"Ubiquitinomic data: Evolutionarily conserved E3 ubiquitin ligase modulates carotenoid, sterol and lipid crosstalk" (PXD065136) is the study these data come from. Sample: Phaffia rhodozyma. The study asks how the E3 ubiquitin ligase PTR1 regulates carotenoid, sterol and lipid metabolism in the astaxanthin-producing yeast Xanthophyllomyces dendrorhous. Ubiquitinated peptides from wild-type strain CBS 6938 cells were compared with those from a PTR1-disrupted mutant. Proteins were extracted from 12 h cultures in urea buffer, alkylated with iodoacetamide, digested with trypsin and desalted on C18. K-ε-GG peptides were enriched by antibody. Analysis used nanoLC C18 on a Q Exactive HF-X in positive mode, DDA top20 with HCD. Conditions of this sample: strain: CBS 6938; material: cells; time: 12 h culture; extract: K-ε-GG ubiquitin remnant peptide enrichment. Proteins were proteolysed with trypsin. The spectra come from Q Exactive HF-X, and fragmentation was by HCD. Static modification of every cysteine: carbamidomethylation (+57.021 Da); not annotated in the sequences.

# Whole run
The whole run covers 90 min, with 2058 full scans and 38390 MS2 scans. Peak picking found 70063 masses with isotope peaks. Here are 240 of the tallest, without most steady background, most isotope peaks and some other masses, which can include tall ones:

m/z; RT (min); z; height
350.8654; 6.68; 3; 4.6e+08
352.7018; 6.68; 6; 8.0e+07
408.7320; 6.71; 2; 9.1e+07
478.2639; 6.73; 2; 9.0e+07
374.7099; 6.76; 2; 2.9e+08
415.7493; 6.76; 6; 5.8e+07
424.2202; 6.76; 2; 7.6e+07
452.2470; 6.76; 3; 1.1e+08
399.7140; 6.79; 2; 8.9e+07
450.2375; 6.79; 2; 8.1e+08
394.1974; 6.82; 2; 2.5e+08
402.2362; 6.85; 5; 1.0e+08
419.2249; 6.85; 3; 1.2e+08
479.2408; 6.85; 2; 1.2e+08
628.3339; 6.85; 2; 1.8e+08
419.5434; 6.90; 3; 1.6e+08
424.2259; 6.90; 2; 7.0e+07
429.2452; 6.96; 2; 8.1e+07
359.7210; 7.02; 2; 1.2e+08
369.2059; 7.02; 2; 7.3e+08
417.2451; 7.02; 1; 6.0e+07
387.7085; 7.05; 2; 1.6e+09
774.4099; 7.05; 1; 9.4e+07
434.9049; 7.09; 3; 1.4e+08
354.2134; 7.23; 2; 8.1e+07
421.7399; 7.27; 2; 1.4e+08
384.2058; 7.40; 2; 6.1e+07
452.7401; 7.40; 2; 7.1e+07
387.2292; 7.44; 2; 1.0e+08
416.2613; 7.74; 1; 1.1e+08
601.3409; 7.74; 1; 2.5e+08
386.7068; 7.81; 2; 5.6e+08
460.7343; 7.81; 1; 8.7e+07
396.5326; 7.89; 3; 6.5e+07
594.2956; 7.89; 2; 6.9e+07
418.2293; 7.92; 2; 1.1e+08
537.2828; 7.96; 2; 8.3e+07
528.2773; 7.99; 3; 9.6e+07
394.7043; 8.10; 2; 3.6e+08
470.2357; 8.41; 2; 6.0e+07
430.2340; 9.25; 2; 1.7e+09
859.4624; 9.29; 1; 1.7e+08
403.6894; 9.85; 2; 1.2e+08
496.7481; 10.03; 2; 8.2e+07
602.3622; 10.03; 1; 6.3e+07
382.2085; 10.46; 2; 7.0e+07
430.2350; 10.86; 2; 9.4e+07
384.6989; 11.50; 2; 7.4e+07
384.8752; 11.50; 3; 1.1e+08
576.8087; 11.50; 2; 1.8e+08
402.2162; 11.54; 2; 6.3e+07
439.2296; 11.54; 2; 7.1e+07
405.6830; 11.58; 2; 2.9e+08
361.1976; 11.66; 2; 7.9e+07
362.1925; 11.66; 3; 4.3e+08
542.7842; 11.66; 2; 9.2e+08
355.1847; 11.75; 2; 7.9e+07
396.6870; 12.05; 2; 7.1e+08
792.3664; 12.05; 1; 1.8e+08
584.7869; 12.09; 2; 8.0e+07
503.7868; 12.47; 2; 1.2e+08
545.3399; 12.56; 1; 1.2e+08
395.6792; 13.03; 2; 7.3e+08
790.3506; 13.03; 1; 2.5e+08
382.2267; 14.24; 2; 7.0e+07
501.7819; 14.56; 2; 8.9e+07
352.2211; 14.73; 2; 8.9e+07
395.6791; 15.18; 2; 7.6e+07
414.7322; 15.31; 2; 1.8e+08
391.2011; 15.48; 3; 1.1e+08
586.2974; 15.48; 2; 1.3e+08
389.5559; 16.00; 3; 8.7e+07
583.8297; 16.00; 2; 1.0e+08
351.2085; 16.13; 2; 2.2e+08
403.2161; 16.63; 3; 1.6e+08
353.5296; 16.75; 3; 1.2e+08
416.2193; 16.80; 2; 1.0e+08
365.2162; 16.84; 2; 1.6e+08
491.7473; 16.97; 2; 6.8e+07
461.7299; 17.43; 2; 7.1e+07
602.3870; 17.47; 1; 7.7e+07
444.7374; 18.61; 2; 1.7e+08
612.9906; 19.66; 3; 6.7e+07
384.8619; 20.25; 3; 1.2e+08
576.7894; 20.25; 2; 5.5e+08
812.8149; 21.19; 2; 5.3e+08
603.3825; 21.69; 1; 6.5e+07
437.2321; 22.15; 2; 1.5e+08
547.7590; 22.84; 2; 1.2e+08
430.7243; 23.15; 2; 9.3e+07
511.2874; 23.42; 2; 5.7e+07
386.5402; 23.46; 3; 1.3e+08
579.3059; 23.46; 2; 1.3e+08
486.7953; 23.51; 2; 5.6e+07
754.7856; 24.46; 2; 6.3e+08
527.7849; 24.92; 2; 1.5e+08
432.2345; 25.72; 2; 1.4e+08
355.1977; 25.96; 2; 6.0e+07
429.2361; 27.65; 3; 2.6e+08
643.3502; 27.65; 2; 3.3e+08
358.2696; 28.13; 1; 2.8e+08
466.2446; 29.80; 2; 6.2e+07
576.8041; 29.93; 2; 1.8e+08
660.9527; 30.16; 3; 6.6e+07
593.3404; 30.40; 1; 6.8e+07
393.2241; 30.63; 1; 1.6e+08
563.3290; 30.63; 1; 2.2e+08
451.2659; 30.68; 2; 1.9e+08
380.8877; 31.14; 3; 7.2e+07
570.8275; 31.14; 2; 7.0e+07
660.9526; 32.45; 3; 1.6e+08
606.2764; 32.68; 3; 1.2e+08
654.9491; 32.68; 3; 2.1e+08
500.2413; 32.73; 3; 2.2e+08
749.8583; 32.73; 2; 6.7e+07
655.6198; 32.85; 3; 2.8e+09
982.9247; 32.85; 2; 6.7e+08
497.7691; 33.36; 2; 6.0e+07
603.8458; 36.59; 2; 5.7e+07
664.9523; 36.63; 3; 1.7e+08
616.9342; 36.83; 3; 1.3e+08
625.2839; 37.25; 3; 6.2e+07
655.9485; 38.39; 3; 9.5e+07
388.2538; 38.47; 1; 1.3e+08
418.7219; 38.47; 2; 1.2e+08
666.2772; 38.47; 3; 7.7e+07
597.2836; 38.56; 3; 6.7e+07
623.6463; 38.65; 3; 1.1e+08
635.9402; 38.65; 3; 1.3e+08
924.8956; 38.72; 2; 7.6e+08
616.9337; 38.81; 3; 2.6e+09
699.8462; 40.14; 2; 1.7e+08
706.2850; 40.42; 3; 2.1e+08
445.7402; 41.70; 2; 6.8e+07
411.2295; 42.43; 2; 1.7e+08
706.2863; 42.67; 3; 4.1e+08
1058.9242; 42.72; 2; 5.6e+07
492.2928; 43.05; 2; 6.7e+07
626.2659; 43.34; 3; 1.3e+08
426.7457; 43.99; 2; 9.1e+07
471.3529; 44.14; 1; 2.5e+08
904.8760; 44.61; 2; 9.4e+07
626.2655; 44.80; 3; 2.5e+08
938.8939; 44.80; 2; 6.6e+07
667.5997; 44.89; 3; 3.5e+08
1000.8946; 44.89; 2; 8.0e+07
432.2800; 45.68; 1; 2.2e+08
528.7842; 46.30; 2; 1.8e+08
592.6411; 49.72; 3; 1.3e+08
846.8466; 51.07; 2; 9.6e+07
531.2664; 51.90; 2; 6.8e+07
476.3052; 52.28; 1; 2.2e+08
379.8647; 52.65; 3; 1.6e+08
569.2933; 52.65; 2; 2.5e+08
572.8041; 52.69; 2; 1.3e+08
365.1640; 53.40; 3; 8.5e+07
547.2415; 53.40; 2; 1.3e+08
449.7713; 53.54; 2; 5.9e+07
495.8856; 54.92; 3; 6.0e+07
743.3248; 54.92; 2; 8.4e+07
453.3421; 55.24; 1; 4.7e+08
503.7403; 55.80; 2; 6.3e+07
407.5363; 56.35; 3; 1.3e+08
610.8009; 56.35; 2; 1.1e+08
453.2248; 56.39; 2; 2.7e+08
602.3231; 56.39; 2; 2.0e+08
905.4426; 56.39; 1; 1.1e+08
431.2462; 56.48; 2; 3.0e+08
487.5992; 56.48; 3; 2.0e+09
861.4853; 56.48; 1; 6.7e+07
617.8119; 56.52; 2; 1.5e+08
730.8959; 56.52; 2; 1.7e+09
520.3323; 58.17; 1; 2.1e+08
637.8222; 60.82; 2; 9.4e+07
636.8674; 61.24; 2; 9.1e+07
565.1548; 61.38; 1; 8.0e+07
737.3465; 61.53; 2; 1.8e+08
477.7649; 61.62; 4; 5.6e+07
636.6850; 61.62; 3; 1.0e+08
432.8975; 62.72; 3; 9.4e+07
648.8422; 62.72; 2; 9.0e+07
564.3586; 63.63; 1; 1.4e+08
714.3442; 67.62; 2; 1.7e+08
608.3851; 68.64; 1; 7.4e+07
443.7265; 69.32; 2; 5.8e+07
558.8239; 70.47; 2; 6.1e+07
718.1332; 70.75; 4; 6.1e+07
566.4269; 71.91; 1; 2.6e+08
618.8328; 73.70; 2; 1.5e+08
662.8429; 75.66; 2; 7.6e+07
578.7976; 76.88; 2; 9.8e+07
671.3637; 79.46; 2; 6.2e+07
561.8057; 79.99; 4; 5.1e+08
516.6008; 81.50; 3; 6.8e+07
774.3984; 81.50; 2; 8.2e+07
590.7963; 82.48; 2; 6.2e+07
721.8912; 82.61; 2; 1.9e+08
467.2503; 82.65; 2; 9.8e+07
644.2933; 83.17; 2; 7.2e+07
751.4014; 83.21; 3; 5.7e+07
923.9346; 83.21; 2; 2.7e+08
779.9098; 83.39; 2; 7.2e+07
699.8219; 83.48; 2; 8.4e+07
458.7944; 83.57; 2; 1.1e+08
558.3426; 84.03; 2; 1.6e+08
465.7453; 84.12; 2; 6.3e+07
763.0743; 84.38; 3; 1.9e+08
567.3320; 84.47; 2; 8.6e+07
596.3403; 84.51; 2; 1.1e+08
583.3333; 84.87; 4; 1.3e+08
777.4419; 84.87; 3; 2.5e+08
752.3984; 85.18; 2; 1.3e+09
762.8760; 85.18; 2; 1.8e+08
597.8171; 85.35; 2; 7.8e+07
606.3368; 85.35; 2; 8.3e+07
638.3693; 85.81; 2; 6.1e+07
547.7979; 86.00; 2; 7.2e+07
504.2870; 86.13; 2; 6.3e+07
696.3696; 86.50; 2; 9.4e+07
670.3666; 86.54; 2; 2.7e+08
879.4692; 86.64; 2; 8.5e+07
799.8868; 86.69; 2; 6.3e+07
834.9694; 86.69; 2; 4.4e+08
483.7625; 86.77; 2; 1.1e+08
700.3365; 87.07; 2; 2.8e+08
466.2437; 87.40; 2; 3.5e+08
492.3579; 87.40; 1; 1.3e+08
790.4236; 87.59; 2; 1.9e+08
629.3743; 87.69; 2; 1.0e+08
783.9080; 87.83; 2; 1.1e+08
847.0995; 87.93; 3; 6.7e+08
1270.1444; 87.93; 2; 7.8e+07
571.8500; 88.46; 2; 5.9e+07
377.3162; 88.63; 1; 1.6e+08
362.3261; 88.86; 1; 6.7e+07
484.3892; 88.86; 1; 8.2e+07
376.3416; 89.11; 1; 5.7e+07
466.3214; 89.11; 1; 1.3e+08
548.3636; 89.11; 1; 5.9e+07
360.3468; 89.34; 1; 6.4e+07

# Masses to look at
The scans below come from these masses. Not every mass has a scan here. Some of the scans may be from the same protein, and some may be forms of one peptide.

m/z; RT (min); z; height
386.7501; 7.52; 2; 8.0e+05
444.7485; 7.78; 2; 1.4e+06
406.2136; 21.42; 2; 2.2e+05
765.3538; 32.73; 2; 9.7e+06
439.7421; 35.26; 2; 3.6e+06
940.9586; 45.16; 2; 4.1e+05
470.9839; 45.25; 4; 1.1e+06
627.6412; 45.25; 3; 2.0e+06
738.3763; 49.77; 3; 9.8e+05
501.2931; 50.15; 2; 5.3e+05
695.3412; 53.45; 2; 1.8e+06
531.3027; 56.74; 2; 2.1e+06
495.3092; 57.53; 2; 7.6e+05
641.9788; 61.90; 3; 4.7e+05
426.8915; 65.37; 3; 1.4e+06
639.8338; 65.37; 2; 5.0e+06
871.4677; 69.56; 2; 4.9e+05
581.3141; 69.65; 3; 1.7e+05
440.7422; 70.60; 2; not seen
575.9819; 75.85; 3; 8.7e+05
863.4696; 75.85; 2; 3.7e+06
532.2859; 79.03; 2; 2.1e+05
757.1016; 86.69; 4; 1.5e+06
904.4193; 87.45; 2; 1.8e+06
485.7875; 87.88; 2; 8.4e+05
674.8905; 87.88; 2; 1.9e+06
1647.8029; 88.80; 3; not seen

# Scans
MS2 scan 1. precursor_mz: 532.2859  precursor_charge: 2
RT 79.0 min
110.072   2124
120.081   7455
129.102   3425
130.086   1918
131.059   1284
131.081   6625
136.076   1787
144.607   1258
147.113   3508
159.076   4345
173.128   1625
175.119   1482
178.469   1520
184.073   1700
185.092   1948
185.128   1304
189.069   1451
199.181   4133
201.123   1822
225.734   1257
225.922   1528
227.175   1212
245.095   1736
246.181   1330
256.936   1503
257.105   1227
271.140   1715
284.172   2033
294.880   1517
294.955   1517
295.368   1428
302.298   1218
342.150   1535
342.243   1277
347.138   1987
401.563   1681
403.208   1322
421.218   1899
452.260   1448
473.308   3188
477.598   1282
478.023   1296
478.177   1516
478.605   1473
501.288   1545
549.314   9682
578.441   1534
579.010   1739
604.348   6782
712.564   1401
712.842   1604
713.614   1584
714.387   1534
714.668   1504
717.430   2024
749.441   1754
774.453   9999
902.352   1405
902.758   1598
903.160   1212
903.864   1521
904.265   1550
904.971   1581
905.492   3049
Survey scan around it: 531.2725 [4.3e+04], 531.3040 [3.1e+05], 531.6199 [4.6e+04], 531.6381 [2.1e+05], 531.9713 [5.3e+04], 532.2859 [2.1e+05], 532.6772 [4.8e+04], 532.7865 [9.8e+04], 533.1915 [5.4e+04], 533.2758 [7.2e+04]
Match: SAMGIMGGLVK
Match confidence: 99%
Source protein: Iron hydrogenase (A0A0F7SJG7, Phaffia rhodozyma)
Peak assignments: 774.453 y8; 604.348 y6; 131.081 a2; 159.076 b2; 147.113 y1; 129.102 y1-H2O; 473.308 y5; 905.492 y9; 717.430 y7; 347.138 b4; 130.086 y1-NH3; 246.181 y2

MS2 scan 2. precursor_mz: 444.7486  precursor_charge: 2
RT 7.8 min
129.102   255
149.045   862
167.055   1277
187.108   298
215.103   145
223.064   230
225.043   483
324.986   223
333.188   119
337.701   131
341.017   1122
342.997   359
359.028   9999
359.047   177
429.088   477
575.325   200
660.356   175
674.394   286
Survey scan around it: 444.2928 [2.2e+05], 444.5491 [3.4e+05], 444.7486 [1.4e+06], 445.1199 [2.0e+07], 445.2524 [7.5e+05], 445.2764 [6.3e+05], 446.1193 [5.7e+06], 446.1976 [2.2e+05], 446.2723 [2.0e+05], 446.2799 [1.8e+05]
Match: DVVK[GG]TGR
Match confidence: 90%
Source protein: Nucleoside diphosphate kinase (A0A0F7SRV1, Phaffia rhodozyma)
Peak assignments: 187.108 a2; 674.394 y5; 575.325 y4; 215.103 b2; 337.701 y5²⁺; 333.188 y3

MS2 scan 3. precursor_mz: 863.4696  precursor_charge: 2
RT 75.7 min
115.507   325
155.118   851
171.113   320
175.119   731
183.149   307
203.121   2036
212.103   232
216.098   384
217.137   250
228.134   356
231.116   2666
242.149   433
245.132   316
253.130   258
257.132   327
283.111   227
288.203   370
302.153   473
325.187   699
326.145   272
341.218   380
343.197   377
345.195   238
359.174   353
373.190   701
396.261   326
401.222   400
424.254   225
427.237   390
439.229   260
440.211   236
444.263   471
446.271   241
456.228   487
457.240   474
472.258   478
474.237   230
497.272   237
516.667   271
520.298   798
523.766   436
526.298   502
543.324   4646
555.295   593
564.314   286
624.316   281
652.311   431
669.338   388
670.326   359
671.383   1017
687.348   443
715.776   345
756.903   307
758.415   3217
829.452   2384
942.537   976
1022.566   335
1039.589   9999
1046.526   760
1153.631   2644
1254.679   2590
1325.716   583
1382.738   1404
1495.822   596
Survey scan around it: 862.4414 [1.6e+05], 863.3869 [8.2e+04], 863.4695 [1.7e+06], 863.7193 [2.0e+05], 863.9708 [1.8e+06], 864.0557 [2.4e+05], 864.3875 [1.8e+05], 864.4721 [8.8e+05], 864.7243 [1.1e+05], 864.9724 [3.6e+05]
Match: VMLGATNPLASQPGTIR
Match confidence: 99%
Source protein: Nucleoside diphosphate kinase (A0A0F7SRV1, Phaffia rhodozyma)
Peak assignments: 1039.589 y10; 543.324 y5; 758.415 y7; 231.116 b2; 1153.631 y11; 1254.679 y12; 829.452 y8; 203.121 a2; 1382.738 y14; 671.383 y6; 942.537 y9; 520.298 y10²⁺; 175.119 y1; 373.190 int MLGA; 325.187 int NPL; 1495.822 y15; 555.295 b6-H2O; 1325.716 y13; 526.298 y5-NH3; 472.258 b5; 302.153 int MLG; 444.263 a5; 687.348 b7; 242.149 int LGA; 401.222 b4; 669.338 b7-H2O; 216.098 int TN; 343.197 int LGAT; 288.203 y2; 670.326 b7-NH3; 1022.566 y10-NH3; 171.113 int LG; 245.132 int ML; 217.137 int ML-CO; 446.271 y4; 497.272 int PLASQ; 212.103 int NP

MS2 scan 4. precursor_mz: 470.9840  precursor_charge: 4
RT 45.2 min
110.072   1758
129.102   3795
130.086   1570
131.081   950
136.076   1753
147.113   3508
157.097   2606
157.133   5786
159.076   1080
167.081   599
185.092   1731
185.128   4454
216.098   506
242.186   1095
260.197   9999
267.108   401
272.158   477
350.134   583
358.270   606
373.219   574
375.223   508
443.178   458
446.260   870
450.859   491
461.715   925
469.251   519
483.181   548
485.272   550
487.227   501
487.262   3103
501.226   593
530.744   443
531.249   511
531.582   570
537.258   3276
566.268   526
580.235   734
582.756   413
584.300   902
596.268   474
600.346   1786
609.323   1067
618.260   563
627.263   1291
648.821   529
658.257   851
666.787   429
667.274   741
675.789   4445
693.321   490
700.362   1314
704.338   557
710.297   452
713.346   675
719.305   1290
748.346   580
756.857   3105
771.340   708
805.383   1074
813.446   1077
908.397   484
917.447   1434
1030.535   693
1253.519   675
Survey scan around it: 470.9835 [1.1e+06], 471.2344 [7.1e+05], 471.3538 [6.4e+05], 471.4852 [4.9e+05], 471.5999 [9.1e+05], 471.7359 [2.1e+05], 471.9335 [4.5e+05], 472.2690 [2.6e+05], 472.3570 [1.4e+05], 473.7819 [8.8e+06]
Match: LASPSEEHLGNHYADLK
Match confidence: 99%
Source protein: Nucleoside diphosphate kinase (A0A0F7SRV1, Phaffia rhodozyma)
Peak assignments: 260.197 y2; 157.133 a2; 185.128 b2; 129.102 y1-H2O; 147.113 y1; 537.258 y14³⁺; 756.857 y13²⁺; 157.097 int SP-CO; 110.072 imm H; 136.076 imm Y; 185.092 int SP; 130.086 y1-NH3; 917.447 y8; 242.186 y2-H2O; 159.076 int AS; 805.383 y14²⁺; 609.323 y5; 131.081 int AS-CO; 584.300 y10²⁺; 446.260 y4; 580.235 int PSEEH; 1030.535 y9; 713.346 y12²⁺; 167.081 int SP-H2O; 350.134 int YAD; 748.346 y13-NH3²⁺; 704.338 y12-H2O²⁺; 483.181 int SEEH; 648.821 y11²⁺; 566.268 y15³⁺; 375.223 y3; 693.321 int PSEEHL; 272.158 b3; 443.178 int PSEE; 267.108 int EH
Probably mixed in: TNLKGDALLNTPR, 3+, precursor 471.60. Ions: 216.098 b2; 373.219 y3; 487.262 y4; 600.346 y5; 700.362 b7; 813.446 b8

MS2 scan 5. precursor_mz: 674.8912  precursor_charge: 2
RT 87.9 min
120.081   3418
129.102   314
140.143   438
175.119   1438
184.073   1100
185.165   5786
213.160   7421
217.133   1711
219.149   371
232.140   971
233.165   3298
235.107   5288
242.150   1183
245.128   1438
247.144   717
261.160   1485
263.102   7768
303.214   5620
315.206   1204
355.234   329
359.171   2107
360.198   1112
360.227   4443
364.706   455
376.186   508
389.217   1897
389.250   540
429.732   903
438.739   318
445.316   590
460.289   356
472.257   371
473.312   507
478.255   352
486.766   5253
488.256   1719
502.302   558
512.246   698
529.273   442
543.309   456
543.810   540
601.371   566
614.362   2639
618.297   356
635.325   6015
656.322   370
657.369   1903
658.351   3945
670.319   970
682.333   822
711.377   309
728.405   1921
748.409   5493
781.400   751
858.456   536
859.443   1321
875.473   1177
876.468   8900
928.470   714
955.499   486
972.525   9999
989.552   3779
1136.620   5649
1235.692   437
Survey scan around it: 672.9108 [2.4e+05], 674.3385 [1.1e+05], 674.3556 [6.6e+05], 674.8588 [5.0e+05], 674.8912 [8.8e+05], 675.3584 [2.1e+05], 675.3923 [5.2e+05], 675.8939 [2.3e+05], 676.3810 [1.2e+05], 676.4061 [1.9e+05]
Match: IVFIQIFQQGR
Match confidence: 99%
Source protein: Tautomerase/MIF superfamily (A0A0F7SGU9, Phaffia rhodozyma)
Peak assignments: 972.525 y8-NH3; 876.468 y7; 213.160 b2; 635.325 y5; 185.165 a2; 1136.620 y9; 748.409 y6; 486.766 y8-NH3²⁺; 360.227 b3; 989.552 y8; 120.081 imm F; 233.165 int FI-CO; 389.217 int FIQ; 488.256 y4; 261.160 int FI; 175.119 y1; 859.443 y7-NH3; 242.150 int IQ; 360.198 y3; 232.140 y2; 247.144 int VF; 445.316 a4; 601.371 b5; 502.302 int FIQI; 473.312 b4; 1235.692 y10; 219.149 int VF-CO; 618.297 y5-NH3; 355.234 int IQI; 438.739 y7²⁺

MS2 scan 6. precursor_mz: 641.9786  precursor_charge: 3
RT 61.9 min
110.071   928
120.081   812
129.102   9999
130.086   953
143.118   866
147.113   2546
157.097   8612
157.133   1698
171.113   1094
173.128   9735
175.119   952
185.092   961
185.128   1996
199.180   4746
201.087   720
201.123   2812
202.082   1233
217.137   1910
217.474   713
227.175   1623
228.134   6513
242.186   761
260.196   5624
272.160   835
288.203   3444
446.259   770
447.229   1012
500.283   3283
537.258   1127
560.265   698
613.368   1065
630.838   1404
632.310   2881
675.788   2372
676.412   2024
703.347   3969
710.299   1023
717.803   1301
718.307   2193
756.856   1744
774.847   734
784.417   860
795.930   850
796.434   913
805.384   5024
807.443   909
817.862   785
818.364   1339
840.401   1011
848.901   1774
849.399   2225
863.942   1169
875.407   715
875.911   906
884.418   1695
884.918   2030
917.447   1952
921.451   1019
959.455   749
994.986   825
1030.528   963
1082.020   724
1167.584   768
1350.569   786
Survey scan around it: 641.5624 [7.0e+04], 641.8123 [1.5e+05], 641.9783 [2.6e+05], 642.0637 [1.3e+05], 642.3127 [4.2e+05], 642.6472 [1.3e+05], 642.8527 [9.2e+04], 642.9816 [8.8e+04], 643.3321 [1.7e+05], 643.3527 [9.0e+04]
Relative to scan 4, this peptide measures about 43.01 Da heavier. Shared peaks include scan 4's y1, y2, y4, y8, y9, y13²⁺, y14²⁺ and y14³⁺. Moved by the same mass: scan 4's b2 to 228.134.
Match: [Carbamyl]-LASPSEEHLGNHYADLK
Match confidence: 85%
Source protein: Nucleoside diphosphate kinase (A0A0F7SRV1, Phaffia rhodozyma)
Peak assignments: 129.102 a1; 157.097 b1; 228.134 b2; 260.196 y2; 805.384 y14²⁺; 147.113 y1; 849.399 y15²⁺+i; 884.918 y16²⁺+i; 917.447 y8; 848.901 y15²⁺; 756.856 y13²⁺; 884.418 y16²⁺; 537.258 y14³⁺; 171.113 int LG; 1030.528 y9; 185.092 int SP; 130.086 y1-NH3; 110.071 imm H; 875.911 y16-NH3²⁺; 143.118 int LG-CO; 446.259 y4; 1167.584 y10; 242.186 y2-H2O; 875.407 y16-H2O²⁺

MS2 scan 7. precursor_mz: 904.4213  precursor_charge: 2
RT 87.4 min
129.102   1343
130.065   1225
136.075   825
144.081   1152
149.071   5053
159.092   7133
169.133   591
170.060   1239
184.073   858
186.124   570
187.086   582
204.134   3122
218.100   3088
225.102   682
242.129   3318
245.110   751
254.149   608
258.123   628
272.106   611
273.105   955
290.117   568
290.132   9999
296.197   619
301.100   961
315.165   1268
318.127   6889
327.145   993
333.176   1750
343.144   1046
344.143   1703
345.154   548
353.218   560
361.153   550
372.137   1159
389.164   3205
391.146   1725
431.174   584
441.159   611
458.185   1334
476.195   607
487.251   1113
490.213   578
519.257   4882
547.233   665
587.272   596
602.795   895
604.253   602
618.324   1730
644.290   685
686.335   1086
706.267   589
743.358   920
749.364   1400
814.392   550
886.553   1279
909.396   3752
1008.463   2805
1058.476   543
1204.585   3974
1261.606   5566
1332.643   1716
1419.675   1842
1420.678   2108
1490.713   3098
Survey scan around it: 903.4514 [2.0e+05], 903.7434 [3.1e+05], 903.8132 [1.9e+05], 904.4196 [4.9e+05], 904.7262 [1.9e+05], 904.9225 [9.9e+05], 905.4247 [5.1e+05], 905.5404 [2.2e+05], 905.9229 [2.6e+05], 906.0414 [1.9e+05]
Match: WMASAGPVVCMVWEGK
Match confidence: 99%
Source protein: Nucleoside diphosphate kinase (A0A0F7SRV1, Phaffia rhodozyma)
Peak assignments: 290.132 a2; 159.092 imm W; 318.127 b2; 1261.606 y11; 519.257 y4; 1204.585 y10; 909.396 y7; 389.164 b3; 204.134 y2; 1490.713 y14; 1008.463 y8; 1420.678 y13+i; 1419.675 y13; 333.176 y3; 618.324 y5; 391.146 int VCM; 1332.643 y12; 749.364 y6; 129.102 y1-H2O; 458.185 b4-H2O; 315.165 y3-H2O; 686.335 int PVVCMV; 602.795 y10²⁺; 547.233 b5; 296.197 int PVV; 272.106 int MAS-H2O; 254.149 int GPV; 476.195 b4; 604.253 b6; 490.213 int VVCM; 186.124 y2-H2O; 290.117 int MAS; 353.218 int GPVV; 361.153 int MASA

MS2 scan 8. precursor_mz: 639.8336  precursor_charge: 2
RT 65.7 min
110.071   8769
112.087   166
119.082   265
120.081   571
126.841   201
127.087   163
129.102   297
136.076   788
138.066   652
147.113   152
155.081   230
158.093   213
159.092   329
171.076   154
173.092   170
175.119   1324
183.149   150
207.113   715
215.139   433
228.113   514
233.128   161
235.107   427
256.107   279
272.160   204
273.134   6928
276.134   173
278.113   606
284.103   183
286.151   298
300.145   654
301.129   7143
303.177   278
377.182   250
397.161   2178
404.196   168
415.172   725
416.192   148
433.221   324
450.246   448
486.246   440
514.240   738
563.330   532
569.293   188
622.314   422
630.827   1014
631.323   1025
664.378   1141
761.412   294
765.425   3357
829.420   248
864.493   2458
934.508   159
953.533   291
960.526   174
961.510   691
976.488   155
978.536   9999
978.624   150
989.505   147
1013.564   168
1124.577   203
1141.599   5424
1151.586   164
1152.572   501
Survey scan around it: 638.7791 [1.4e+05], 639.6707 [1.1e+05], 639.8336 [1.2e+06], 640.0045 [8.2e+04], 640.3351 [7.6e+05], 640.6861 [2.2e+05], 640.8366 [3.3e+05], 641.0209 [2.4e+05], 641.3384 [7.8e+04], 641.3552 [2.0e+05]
Match: HYNVTTLFQR
Match confidence: 99%
Source protein: BLUF domain (A0A0F7SP70, Phaffia rhodozyma)
Peak assignments: 978.536 y8; 110.071 imm H; 301.129 b2; 273.134 a2; 1141.599 y9; 765.425 y6; 864.493 y7; 397.161 b3-H2O; 175.119 y1; 664.378 y5; 631.323 parent-NH3²⁺; 630.827 parent-H2O²⁺; 136.076 imm Y; 514.240 b4; 415.172 b3; 961.510 y8-NH3; 278.113 int YN; 120.081 imm F; 563.330 y4; 450.246 y3; 486.246 a4; 215.139 int TL; 433.221 y3-NH3; 286.151 y2-NH3; 303.177 y2; 377.182 int YNV; 829.420 b7; 158.093 y1-NH3; 1124.577 y9-NH3; 960.526 y8-H2O; 276.134 int FQ; 112.087 imm R-NH3; 976.488 b8

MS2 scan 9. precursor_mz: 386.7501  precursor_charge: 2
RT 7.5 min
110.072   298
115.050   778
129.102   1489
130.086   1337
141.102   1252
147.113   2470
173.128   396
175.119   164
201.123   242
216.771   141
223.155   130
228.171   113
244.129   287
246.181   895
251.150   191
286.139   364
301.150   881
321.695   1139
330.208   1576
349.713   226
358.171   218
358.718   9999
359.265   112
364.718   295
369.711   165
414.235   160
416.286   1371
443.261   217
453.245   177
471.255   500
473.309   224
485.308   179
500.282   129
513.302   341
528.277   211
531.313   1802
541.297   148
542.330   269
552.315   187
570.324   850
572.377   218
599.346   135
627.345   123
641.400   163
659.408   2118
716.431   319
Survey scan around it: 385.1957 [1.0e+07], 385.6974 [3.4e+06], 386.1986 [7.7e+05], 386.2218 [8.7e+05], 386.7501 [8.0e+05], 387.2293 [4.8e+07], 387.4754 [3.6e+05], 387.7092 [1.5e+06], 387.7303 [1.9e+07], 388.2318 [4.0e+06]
Match: LKDLGVK
Match confidence: 85%
Peak assignments: 147.113 y1; 659.408 y6; 531.313 y5; 330.208 y6²⁺; 129.102 y1-H2O; 416.286 y4; 130.086 y1-NH3; 321.695 y6-NH3²⁺; 246.181 y2; 286.139 int DLG; 513.302 y5-H2O; 641.400 y6-H2O; 414.235 int KDLG; 228.171 y2-H2O

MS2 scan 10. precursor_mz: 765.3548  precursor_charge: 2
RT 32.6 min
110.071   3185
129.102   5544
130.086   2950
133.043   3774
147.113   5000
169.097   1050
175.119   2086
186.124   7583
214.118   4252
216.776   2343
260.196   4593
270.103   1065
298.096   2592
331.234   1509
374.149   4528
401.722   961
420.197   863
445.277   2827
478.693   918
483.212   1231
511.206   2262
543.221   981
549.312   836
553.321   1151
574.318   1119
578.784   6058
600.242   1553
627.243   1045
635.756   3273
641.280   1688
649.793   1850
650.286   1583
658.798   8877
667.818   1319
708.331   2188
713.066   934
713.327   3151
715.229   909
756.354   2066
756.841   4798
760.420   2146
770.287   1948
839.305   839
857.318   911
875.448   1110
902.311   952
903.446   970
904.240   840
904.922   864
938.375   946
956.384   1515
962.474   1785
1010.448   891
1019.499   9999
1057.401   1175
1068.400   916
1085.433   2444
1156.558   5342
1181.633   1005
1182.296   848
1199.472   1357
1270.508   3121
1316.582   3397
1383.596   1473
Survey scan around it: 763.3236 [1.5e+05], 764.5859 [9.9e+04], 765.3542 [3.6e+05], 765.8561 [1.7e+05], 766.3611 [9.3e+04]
Match: NVCHGSDSVENALK
Match confidence: 99%
Source protein: Nucleoside diphosphate kinase (A0A0F7SRV1, Phaffia rhodozyma)
Peak assignments: 1019.499 y10; 658.798 y12²⁺; 186.124 a2; 578.784 y11²⁺; 129.102 y1-H2O; 1156.558 y11; 147.113 y1; 756.841 parent-NH3²⁺; 260.196 y2; 374.149 b3; 214.118 b2; 133.043 imm C(cam); 1316.582 y12; 635.756 b12²⁺; 110.071 imm H; 1270.508 b12; 130.086 y1-NH3; 445.277 y4; 298.096 int CH; 1085.433 b10; 511.206 b4; 708.331 y13²⁺; 760.420 y7; 756.354 parent-H2O²⁺; 770.287 b7; 649.793 y12-H2O²⁺; 962.474 y9; 650.286 y12-NH3²⁺; 600.242 b11²⁺; 956.384 b9; 331.234 y3; 1383.596 b13; 1199.472 b11; 483.212 a4; 574.318 y5; 875.448 y8; 270.103 int CH-CO; 627.243 b12-NH3²⁺; 543.221 b10²⁺; 938.375 b9-H2O; 478.693 b9²⁺; 1068.400 b10-NH3; 857.318 b8; 839.305 b8-H2O

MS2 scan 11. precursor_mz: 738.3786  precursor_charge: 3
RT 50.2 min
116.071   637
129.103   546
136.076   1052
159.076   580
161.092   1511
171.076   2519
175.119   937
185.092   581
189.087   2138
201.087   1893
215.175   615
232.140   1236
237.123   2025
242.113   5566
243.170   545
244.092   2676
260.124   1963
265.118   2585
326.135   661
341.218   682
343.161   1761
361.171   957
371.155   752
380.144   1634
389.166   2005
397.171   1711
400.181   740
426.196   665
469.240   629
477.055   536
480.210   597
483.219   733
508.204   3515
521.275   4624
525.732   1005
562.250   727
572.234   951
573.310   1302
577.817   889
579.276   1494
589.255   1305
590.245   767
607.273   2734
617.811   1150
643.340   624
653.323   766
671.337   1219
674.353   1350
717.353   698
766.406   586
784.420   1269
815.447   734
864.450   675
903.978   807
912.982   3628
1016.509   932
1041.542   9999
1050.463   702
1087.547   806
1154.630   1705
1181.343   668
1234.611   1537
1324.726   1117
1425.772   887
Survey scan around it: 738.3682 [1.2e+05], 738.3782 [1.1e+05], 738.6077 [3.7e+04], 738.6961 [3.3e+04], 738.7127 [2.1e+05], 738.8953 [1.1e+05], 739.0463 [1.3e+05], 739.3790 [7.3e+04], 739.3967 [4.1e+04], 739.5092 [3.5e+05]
Match: TSAEPSSGATGLLPEK[GG]GNQVR
Match confidence: 99%
Source protein: Predicted UDP-galactose transporter (A0A0F7SRX5, Phaffia rhodozyma)
Peak assignments: 1041.542 y8; 242.113 b3-H2O; 521.275 y8²⁺; 912.982 y17²⁺; 171.076 b2-H2O; 189.087 b2; 389.166 b4; 260.124 b3; 201.087 int AE; 1154.630 y9; 161.092 a2; 573.310 y5; 1324.726 y11; 361.171 a4; 175.119 y1; 577.817 y9²⁺; 1425.772 y12; 903.978 y17-H2O²⁺; 371.155 b4-H2O; 400.181 int PSSGA; 815.447 y6; 864.450 y16²⁺; 469.240 int PEK[GG]; 185.092 int PS; 159.076 int SA

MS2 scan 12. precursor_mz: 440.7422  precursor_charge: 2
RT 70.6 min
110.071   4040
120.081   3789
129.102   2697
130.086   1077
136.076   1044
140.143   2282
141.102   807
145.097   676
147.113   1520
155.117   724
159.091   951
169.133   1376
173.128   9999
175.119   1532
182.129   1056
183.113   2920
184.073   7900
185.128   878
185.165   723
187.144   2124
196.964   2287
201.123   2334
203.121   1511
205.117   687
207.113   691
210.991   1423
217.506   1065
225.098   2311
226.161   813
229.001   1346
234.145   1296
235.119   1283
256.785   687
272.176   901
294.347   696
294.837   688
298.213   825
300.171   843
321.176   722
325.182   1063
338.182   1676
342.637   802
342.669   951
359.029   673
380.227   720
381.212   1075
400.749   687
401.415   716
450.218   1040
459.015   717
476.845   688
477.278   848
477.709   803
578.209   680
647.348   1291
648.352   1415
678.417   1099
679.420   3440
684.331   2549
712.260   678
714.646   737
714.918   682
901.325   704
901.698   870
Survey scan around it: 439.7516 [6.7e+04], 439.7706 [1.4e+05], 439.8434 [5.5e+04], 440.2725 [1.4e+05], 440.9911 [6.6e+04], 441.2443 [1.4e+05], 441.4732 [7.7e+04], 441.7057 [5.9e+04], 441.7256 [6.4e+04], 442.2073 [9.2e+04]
Match: unassigned

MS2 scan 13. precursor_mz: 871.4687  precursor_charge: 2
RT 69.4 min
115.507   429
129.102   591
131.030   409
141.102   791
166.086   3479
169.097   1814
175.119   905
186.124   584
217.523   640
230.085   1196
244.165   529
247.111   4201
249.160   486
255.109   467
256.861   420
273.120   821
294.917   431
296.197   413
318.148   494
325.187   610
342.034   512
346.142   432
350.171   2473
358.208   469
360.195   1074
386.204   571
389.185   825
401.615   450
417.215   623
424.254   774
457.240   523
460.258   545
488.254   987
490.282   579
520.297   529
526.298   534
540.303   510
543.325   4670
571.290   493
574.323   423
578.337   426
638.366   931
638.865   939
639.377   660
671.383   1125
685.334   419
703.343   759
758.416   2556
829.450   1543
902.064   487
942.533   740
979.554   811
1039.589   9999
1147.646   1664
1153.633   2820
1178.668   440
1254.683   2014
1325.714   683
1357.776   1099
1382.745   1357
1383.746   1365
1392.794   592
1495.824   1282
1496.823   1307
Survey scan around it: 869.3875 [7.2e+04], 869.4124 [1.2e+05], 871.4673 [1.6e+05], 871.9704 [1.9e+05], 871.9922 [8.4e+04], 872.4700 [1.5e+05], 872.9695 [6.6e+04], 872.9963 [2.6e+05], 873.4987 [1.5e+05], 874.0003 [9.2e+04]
Compared with scan 3, this peptide measures about 16.00 Da heavier. Shared peaks include that scan's y9, y10, y10²⁺, y11, y12, y13, y14 and y15. Moved by the same mass: scan 3's b2 to 247.111, b4 to 417.215, b5 to 488.254, b7 to 703.343.
Match: VM[Oxidation]LGATNPLASQPGTIR
Match confidence: 99%
Source protein: Nucleoside diphosphate kinase (A0A0F7SRV1, Phaffia rhodozyma)
Peak assignments: 1039.589 y10; 543.325 y5; 247.111 b2; 1153.633 y11; 758.416 y7; 1254.683 y12; 829.450 y8; 1383.746 y14+i; 1382.745 y14; 1496.823 y15+i; 1495.824 y15; 671.383 y6; 360.195 b3; 488.254 b5; 175.119 y1; 389.185 int M[Oxidation]LGA; 424.254 b5-CH4SO; 703.343 b7; 942.533 y9; 1325.714 y13; 417.215 b4; 325.187 int NPL; 460.258 a5; 526.298 y5-NH3; 520.297 y10²⁺; 318.148 int M[Oxidation]LG; 571.290 b6-H2O; 685.334 b7-H2O; 296.197 b3-CH4SO

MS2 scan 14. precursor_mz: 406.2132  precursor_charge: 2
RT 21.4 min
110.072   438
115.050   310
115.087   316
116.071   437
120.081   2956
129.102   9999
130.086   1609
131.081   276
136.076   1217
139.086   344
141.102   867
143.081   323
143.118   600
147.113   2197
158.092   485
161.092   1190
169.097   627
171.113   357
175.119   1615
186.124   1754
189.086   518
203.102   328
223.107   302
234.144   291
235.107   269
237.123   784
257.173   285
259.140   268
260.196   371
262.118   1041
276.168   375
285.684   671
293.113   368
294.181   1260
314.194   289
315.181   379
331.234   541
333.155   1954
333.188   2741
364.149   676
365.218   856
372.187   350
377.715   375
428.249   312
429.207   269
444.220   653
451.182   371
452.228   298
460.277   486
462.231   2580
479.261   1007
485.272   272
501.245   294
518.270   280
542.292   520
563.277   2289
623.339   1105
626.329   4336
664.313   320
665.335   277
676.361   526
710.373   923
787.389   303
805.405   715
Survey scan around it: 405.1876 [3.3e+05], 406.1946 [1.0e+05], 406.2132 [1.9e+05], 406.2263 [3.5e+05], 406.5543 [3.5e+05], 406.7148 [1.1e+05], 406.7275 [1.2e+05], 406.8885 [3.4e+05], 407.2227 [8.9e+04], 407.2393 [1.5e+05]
Match: TSYEAIK
Match confidence: 99%
Source protein: Iron hydrogenase (A0A0F7SJG7, Phaffia rhodozyma)
Peak assignments: 129.102 y1-H2O; 147.113 y1; 130.086 y1-NH3; 136.076 imm Y; 161.092 a2; 623.339 y5; 710.373 y6; 331.234 y3; 189.086 b2; 460.277 y4; 260.196 y2
Probably mixed in: GKFNAFK, 2+, precursor 406.23. Ions: 186.124 b2; 294.181 y2; 365.218 y3; 479.261 y4; 518.270 b5; 626.329 y5; 665.335 b6

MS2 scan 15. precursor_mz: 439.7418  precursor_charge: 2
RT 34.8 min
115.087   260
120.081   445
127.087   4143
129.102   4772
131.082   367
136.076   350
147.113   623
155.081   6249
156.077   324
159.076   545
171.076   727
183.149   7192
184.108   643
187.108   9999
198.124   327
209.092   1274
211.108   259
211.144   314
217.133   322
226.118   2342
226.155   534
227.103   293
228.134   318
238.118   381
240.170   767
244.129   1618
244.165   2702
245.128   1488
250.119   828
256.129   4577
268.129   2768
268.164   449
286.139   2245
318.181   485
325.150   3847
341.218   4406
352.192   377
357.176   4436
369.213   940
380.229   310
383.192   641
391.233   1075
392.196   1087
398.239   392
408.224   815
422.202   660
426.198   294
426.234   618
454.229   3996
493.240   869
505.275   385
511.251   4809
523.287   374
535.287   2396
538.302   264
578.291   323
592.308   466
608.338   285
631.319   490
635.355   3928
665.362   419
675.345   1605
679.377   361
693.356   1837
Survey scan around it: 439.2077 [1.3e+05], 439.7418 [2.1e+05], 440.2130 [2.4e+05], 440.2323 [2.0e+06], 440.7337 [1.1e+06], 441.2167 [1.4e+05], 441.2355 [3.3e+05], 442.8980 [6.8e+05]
Match: DKPFFPK
Match confidence: 90%
Source protein: Nucleoside diphosphate kinase (A0A0F7SRV1, Phaffia rhodozyma)
Peak assignments: 129.102 y1-H2O; 635.355 y5; 244.165 y2; 226.118 b2-H2O; 244.129 b2; 391.233 y3; 147.113 y1; 226.155 y2-H2O; 318.181 y5²⁺; 120.081 imm F; 227.103 b2-NH3; 538.302 y4

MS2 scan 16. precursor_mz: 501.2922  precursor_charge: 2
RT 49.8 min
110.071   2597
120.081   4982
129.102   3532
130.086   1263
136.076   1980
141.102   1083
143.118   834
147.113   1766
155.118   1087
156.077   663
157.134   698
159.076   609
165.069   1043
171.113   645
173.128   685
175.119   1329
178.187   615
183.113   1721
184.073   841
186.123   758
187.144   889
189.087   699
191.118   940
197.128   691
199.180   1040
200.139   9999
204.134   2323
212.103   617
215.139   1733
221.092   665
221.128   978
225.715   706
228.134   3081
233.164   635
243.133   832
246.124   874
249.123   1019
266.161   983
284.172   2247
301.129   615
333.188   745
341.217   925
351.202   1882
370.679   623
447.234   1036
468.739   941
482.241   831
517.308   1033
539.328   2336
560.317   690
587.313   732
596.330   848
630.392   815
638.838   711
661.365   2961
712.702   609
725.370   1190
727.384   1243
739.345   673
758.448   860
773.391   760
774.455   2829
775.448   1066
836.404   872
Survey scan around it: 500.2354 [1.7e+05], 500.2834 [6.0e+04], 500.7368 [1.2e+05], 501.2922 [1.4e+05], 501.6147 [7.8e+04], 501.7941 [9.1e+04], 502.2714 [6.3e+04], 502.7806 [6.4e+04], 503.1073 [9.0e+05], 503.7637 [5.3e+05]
Match: NLITLYHK
Match confidence: 99%
Source protein: BLUF domain (A0A0F7SP70, Phaffia rhodozyma)
Peak assignments: 200.139 a2; 129.102 y1-H2O; 228.134 b2; 661.365 y5; 774.455 y6; 110.071 imm H; 284.172 y2; 136.076 imm Y; 147.113 y1; 130.086 y1-NH3; 447.234 y3; 266.161 y2-H2O; 341.217 b3; 560.317 y4

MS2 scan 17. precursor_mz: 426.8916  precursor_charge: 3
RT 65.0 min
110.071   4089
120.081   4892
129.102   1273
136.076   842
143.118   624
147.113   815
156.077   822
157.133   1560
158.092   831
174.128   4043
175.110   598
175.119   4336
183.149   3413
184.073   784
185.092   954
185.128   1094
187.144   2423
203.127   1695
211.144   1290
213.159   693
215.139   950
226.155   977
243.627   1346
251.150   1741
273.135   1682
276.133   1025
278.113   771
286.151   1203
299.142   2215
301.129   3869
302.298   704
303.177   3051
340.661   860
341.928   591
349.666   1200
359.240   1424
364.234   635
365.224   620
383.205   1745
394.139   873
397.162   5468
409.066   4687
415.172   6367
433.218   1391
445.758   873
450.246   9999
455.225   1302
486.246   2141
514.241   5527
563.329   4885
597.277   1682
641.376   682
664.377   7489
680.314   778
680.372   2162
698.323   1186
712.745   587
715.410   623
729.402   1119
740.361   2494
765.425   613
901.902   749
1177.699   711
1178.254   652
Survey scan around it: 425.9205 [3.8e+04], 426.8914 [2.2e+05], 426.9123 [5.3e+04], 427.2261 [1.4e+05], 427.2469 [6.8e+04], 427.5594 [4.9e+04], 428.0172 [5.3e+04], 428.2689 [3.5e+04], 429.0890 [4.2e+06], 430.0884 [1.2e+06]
Same neutral mass as scan 8, at another charge. The peaks in common include scan 8's b3, b4, y1, y2, y3, y4, y5 and y6.
Match: HYNVTTLFQR
Match confidence: 99%
Source protein: BLUF domain (A0A0F7SP70, Phaffia rhodozyma)
Peak assignments: 450.246 y3; 664.377 y5; 415.172 b3; 514.241 b4; 397.162 b3-H2O; 120.081 imm F; 563.329 y4; 175.119 y1; 110.071 imm H; 301.129 b2; 303.177 y2; 187.144 int TL-CO; 299.142 b5-H2O²⁺; 486.246 a4; 273.135 a2; 597.277 b5-H2O; 433.218 y3-NH3; 286.151 y2-NH3; 349.666 b6-H2O²⁺; 698.323 b6-H2O; 276.133 int FQ; 215.139 int TL; 136.076 imm Y; 158.092 y1-NH3; 278.113 int YN; 765.425 y6

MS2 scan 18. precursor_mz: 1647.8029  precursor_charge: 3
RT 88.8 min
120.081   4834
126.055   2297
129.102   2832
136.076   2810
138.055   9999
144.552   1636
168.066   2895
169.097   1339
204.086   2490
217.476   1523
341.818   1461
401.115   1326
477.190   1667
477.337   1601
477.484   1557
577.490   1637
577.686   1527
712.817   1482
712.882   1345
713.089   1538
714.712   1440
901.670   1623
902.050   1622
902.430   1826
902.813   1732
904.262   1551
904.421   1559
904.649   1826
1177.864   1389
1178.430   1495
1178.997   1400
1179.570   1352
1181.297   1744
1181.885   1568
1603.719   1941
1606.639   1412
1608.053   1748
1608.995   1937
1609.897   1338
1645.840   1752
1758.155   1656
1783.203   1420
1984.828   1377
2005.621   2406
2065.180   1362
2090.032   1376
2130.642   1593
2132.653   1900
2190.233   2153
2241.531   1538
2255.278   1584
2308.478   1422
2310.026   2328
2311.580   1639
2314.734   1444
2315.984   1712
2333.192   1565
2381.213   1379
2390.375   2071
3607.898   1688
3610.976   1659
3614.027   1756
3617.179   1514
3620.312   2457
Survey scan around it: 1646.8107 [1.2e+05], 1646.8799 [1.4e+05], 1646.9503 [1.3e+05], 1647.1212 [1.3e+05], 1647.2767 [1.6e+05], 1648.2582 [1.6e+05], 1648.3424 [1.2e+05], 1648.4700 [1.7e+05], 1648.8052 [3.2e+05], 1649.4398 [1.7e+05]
Match: not identified

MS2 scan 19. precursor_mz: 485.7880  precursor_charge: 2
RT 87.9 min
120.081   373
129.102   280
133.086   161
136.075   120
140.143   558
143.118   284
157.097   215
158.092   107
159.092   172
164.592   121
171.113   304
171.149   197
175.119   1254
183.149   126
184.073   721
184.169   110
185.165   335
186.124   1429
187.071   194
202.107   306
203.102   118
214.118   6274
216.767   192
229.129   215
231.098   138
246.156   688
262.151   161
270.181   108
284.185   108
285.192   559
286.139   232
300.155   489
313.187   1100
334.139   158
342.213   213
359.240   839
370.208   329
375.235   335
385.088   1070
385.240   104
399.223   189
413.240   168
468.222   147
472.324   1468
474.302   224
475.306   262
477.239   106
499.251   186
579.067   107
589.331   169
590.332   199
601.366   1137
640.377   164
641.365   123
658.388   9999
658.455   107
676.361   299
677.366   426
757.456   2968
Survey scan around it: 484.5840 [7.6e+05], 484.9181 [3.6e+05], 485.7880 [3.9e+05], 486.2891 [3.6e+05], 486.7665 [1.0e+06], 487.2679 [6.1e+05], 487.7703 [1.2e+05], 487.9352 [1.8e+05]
Match: [Carbamyl]-GLVGEIIAR
Match confidence: 90%
Source protein: Nucleoside diphosphate kinase (A0A0F7SRV1, Phaffia rhodozyma)
Peak assignments: 658.388 y6; 214.118 b2; 757.456 y7; 472.324 y4; 186.124 a2; 175.119 y1; 601.366 y5; 313.187 b3; 359.240 y3; 246.156 y2; 285.192 a3; 300.155 int GEI; 370.208 b4; 129.102 int VG-CO; 286.139 int VGE; 157.097 int VG; 229.129 y2-NH3; 342.213 y3-NH3; 187.071 int GE; 399.223 int LVGE; 499.251 b5; 413.240 int GEII; 640.377 y6-H2O; 641.365 y6-NH3; 270.181 int LVG; 158.092 y1-NH3

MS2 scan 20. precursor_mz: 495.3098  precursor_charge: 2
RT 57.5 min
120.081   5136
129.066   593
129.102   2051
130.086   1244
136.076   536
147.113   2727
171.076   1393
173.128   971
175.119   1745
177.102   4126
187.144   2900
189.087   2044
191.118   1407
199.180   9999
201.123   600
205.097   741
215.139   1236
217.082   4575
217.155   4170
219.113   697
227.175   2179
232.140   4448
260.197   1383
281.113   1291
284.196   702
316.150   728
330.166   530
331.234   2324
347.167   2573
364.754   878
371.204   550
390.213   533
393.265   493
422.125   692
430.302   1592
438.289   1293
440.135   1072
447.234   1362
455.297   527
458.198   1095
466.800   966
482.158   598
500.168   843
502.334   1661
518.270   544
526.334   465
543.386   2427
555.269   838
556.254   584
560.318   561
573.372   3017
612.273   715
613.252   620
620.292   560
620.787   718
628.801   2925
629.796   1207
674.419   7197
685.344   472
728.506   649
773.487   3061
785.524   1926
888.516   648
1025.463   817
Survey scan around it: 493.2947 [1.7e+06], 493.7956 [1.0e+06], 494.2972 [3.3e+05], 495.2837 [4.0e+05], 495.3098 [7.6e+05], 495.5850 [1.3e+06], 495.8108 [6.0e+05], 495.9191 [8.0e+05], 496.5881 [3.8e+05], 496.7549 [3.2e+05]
Match: GFK[GG]LVALK
Match confidence: 99%
Source protein: Nucleoside diphosphate kinase (A0A0F7SRV1, Phaffia rhodozyma)
Peak assignments: 120.081 imm F; 177.102 a2; 147.113 y1; 543.386 y5; 331.234 y3; 129.102 y1-H2O; 785.524 y6; 430.302 y4; 260.197 y2; 447.234 b3; 130.086 y1-NH3; 466.800 y7²⁺; 205.097 b2; 284.196 int LVA; 560.318 b4; 455.297 int K[GG]LV; 393.265 y6²⁺; 526.334 int K[GG]LVA
Probably mixed in: TDVTATLLR, 2+, precursor 495.28. Ions: 175.119 y1; 217.082 b2; 316.150 b3; 502.334 y4; 573.372 y5; 674.419 y6; 773.487 y7; 888.516 y8

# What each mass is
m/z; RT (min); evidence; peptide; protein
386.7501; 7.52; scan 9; LKDLGVK; -
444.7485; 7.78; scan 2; DVVK[GG]TGR; Nucleoside diphosphate kinase (A0A0F7SRV1)
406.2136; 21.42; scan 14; TSYEAIK; Iron hydrogenase (A0A0F7SJG7)
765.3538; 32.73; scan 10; NVCHGSDSVENALK; Nucleoside diphosphate kinase (A0A0F7SRV1)
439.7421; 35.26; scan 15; DKPFFPK; Nucleoside diphosphate kinase (A0A0F7SRV1)
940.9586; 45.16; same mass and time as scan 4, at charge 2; LASPSEEHLGNHYADLK; Nucleoside diphosphate kinase (A0A0F7SRV1)
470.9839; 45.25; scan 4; LASPSEEHLGNHYADLK; Nucleoside diphosphate kinase (A0A0F7SRV1)
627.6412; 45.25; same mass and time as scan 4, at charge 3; LASPSEEHLGNHYADLK; Nucleoside diphosphate kinase (A0A0F7SRV1)
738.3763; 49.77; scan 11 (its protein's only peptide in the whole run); TSAEPSSGATGLLPEK[GG]GNQVR; Predicted UDP-galactose transporter (A0A0F7SRX5) (rests on one peptide)
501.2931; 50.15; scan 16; NLITLYHK; BLUF domain (A0A0F7SP70)
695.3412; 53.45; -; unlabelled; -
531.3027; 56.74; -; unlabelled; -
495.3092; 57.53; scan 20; GFK[GG]LVALK; Nucleoside diphosphate kinase (A0A0F7SRV1)
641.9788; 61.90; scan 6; [Carbamyl]-LASPSEEHLGNHYADLK; Nucleoside diphosphate kinase (A0A0F7SRV1)
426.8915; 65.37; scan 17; HYNVTTLFQR; BLUF domain (A0A0F7SP70)
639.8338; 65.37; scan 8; HYNVTTLFQR; BLUF domain (A0A0F7SP70)
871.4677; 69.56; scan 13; VM[Oxidation]LGATNPLASQPGTIR; Nucleoside diphosphate kinase (A0A0F7SRV1)
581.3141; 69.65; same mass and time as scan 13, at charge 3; VM[Oxidation]LGATNPLASQPGTIR; Nucleoside diphosphate kinase (A0A0F7SRV1)
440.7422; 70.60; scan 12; unlabelled; -
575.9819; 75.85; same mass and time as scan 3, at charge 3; VMLGATNPLASQPGTIR; Nucleoside diphosphate kinase (A0A0F7SRV1)
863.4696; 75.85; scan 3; VMLGATNPLASQPGTIR; Nucleoside diphosphate kinase (A0A0F7SRV1)
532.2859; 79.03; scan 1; SAMGIMGGLVK; Iron hydrogenase (A0A0F7SJG7)
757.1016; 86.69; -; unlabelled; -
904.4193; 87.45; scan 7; WMASAGPVVCMVWEGK; Nucleoside diphosphate kinase (A0A0F7SRV1)
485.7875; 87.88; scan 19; [Carbamyl]-GLVGEIIAR; Nucleoside diphosphate kinase (A0A0F7SRV1)
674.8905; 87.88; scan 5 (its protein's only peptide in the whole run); IVFIQIFQQGR; Tautomerase/MIF superfamily (A0A0F7SGU9) (rests on one peptide)
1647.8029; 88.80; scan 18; unlabelled; -

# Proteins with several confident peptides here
- Scans 1 and 14: 2 peptides of Iron hydrogenase (A0A0F7SJG7, Phaffia rhodozyma). These scans cover residues 226-236 and 648-654 of its 668 residues.
- Scans 2, 3, 4, 6, 7, 10, 13, 15, 19 and 20: 8 peptides of Nucleoside diphosphate kinase (A0A0F7SRV1, Phaffia rhodozyma). These scans cover residues 19-27, 32-63, 67-106 and 116-129 of its 152 residues.
- Scans 8, 16 and 17: 2 peptides of BLUF domain (A0A0F7SP70, Phaffia rhodozyma). These scans cover residues 77-86 and 154-161 of its 166 residues.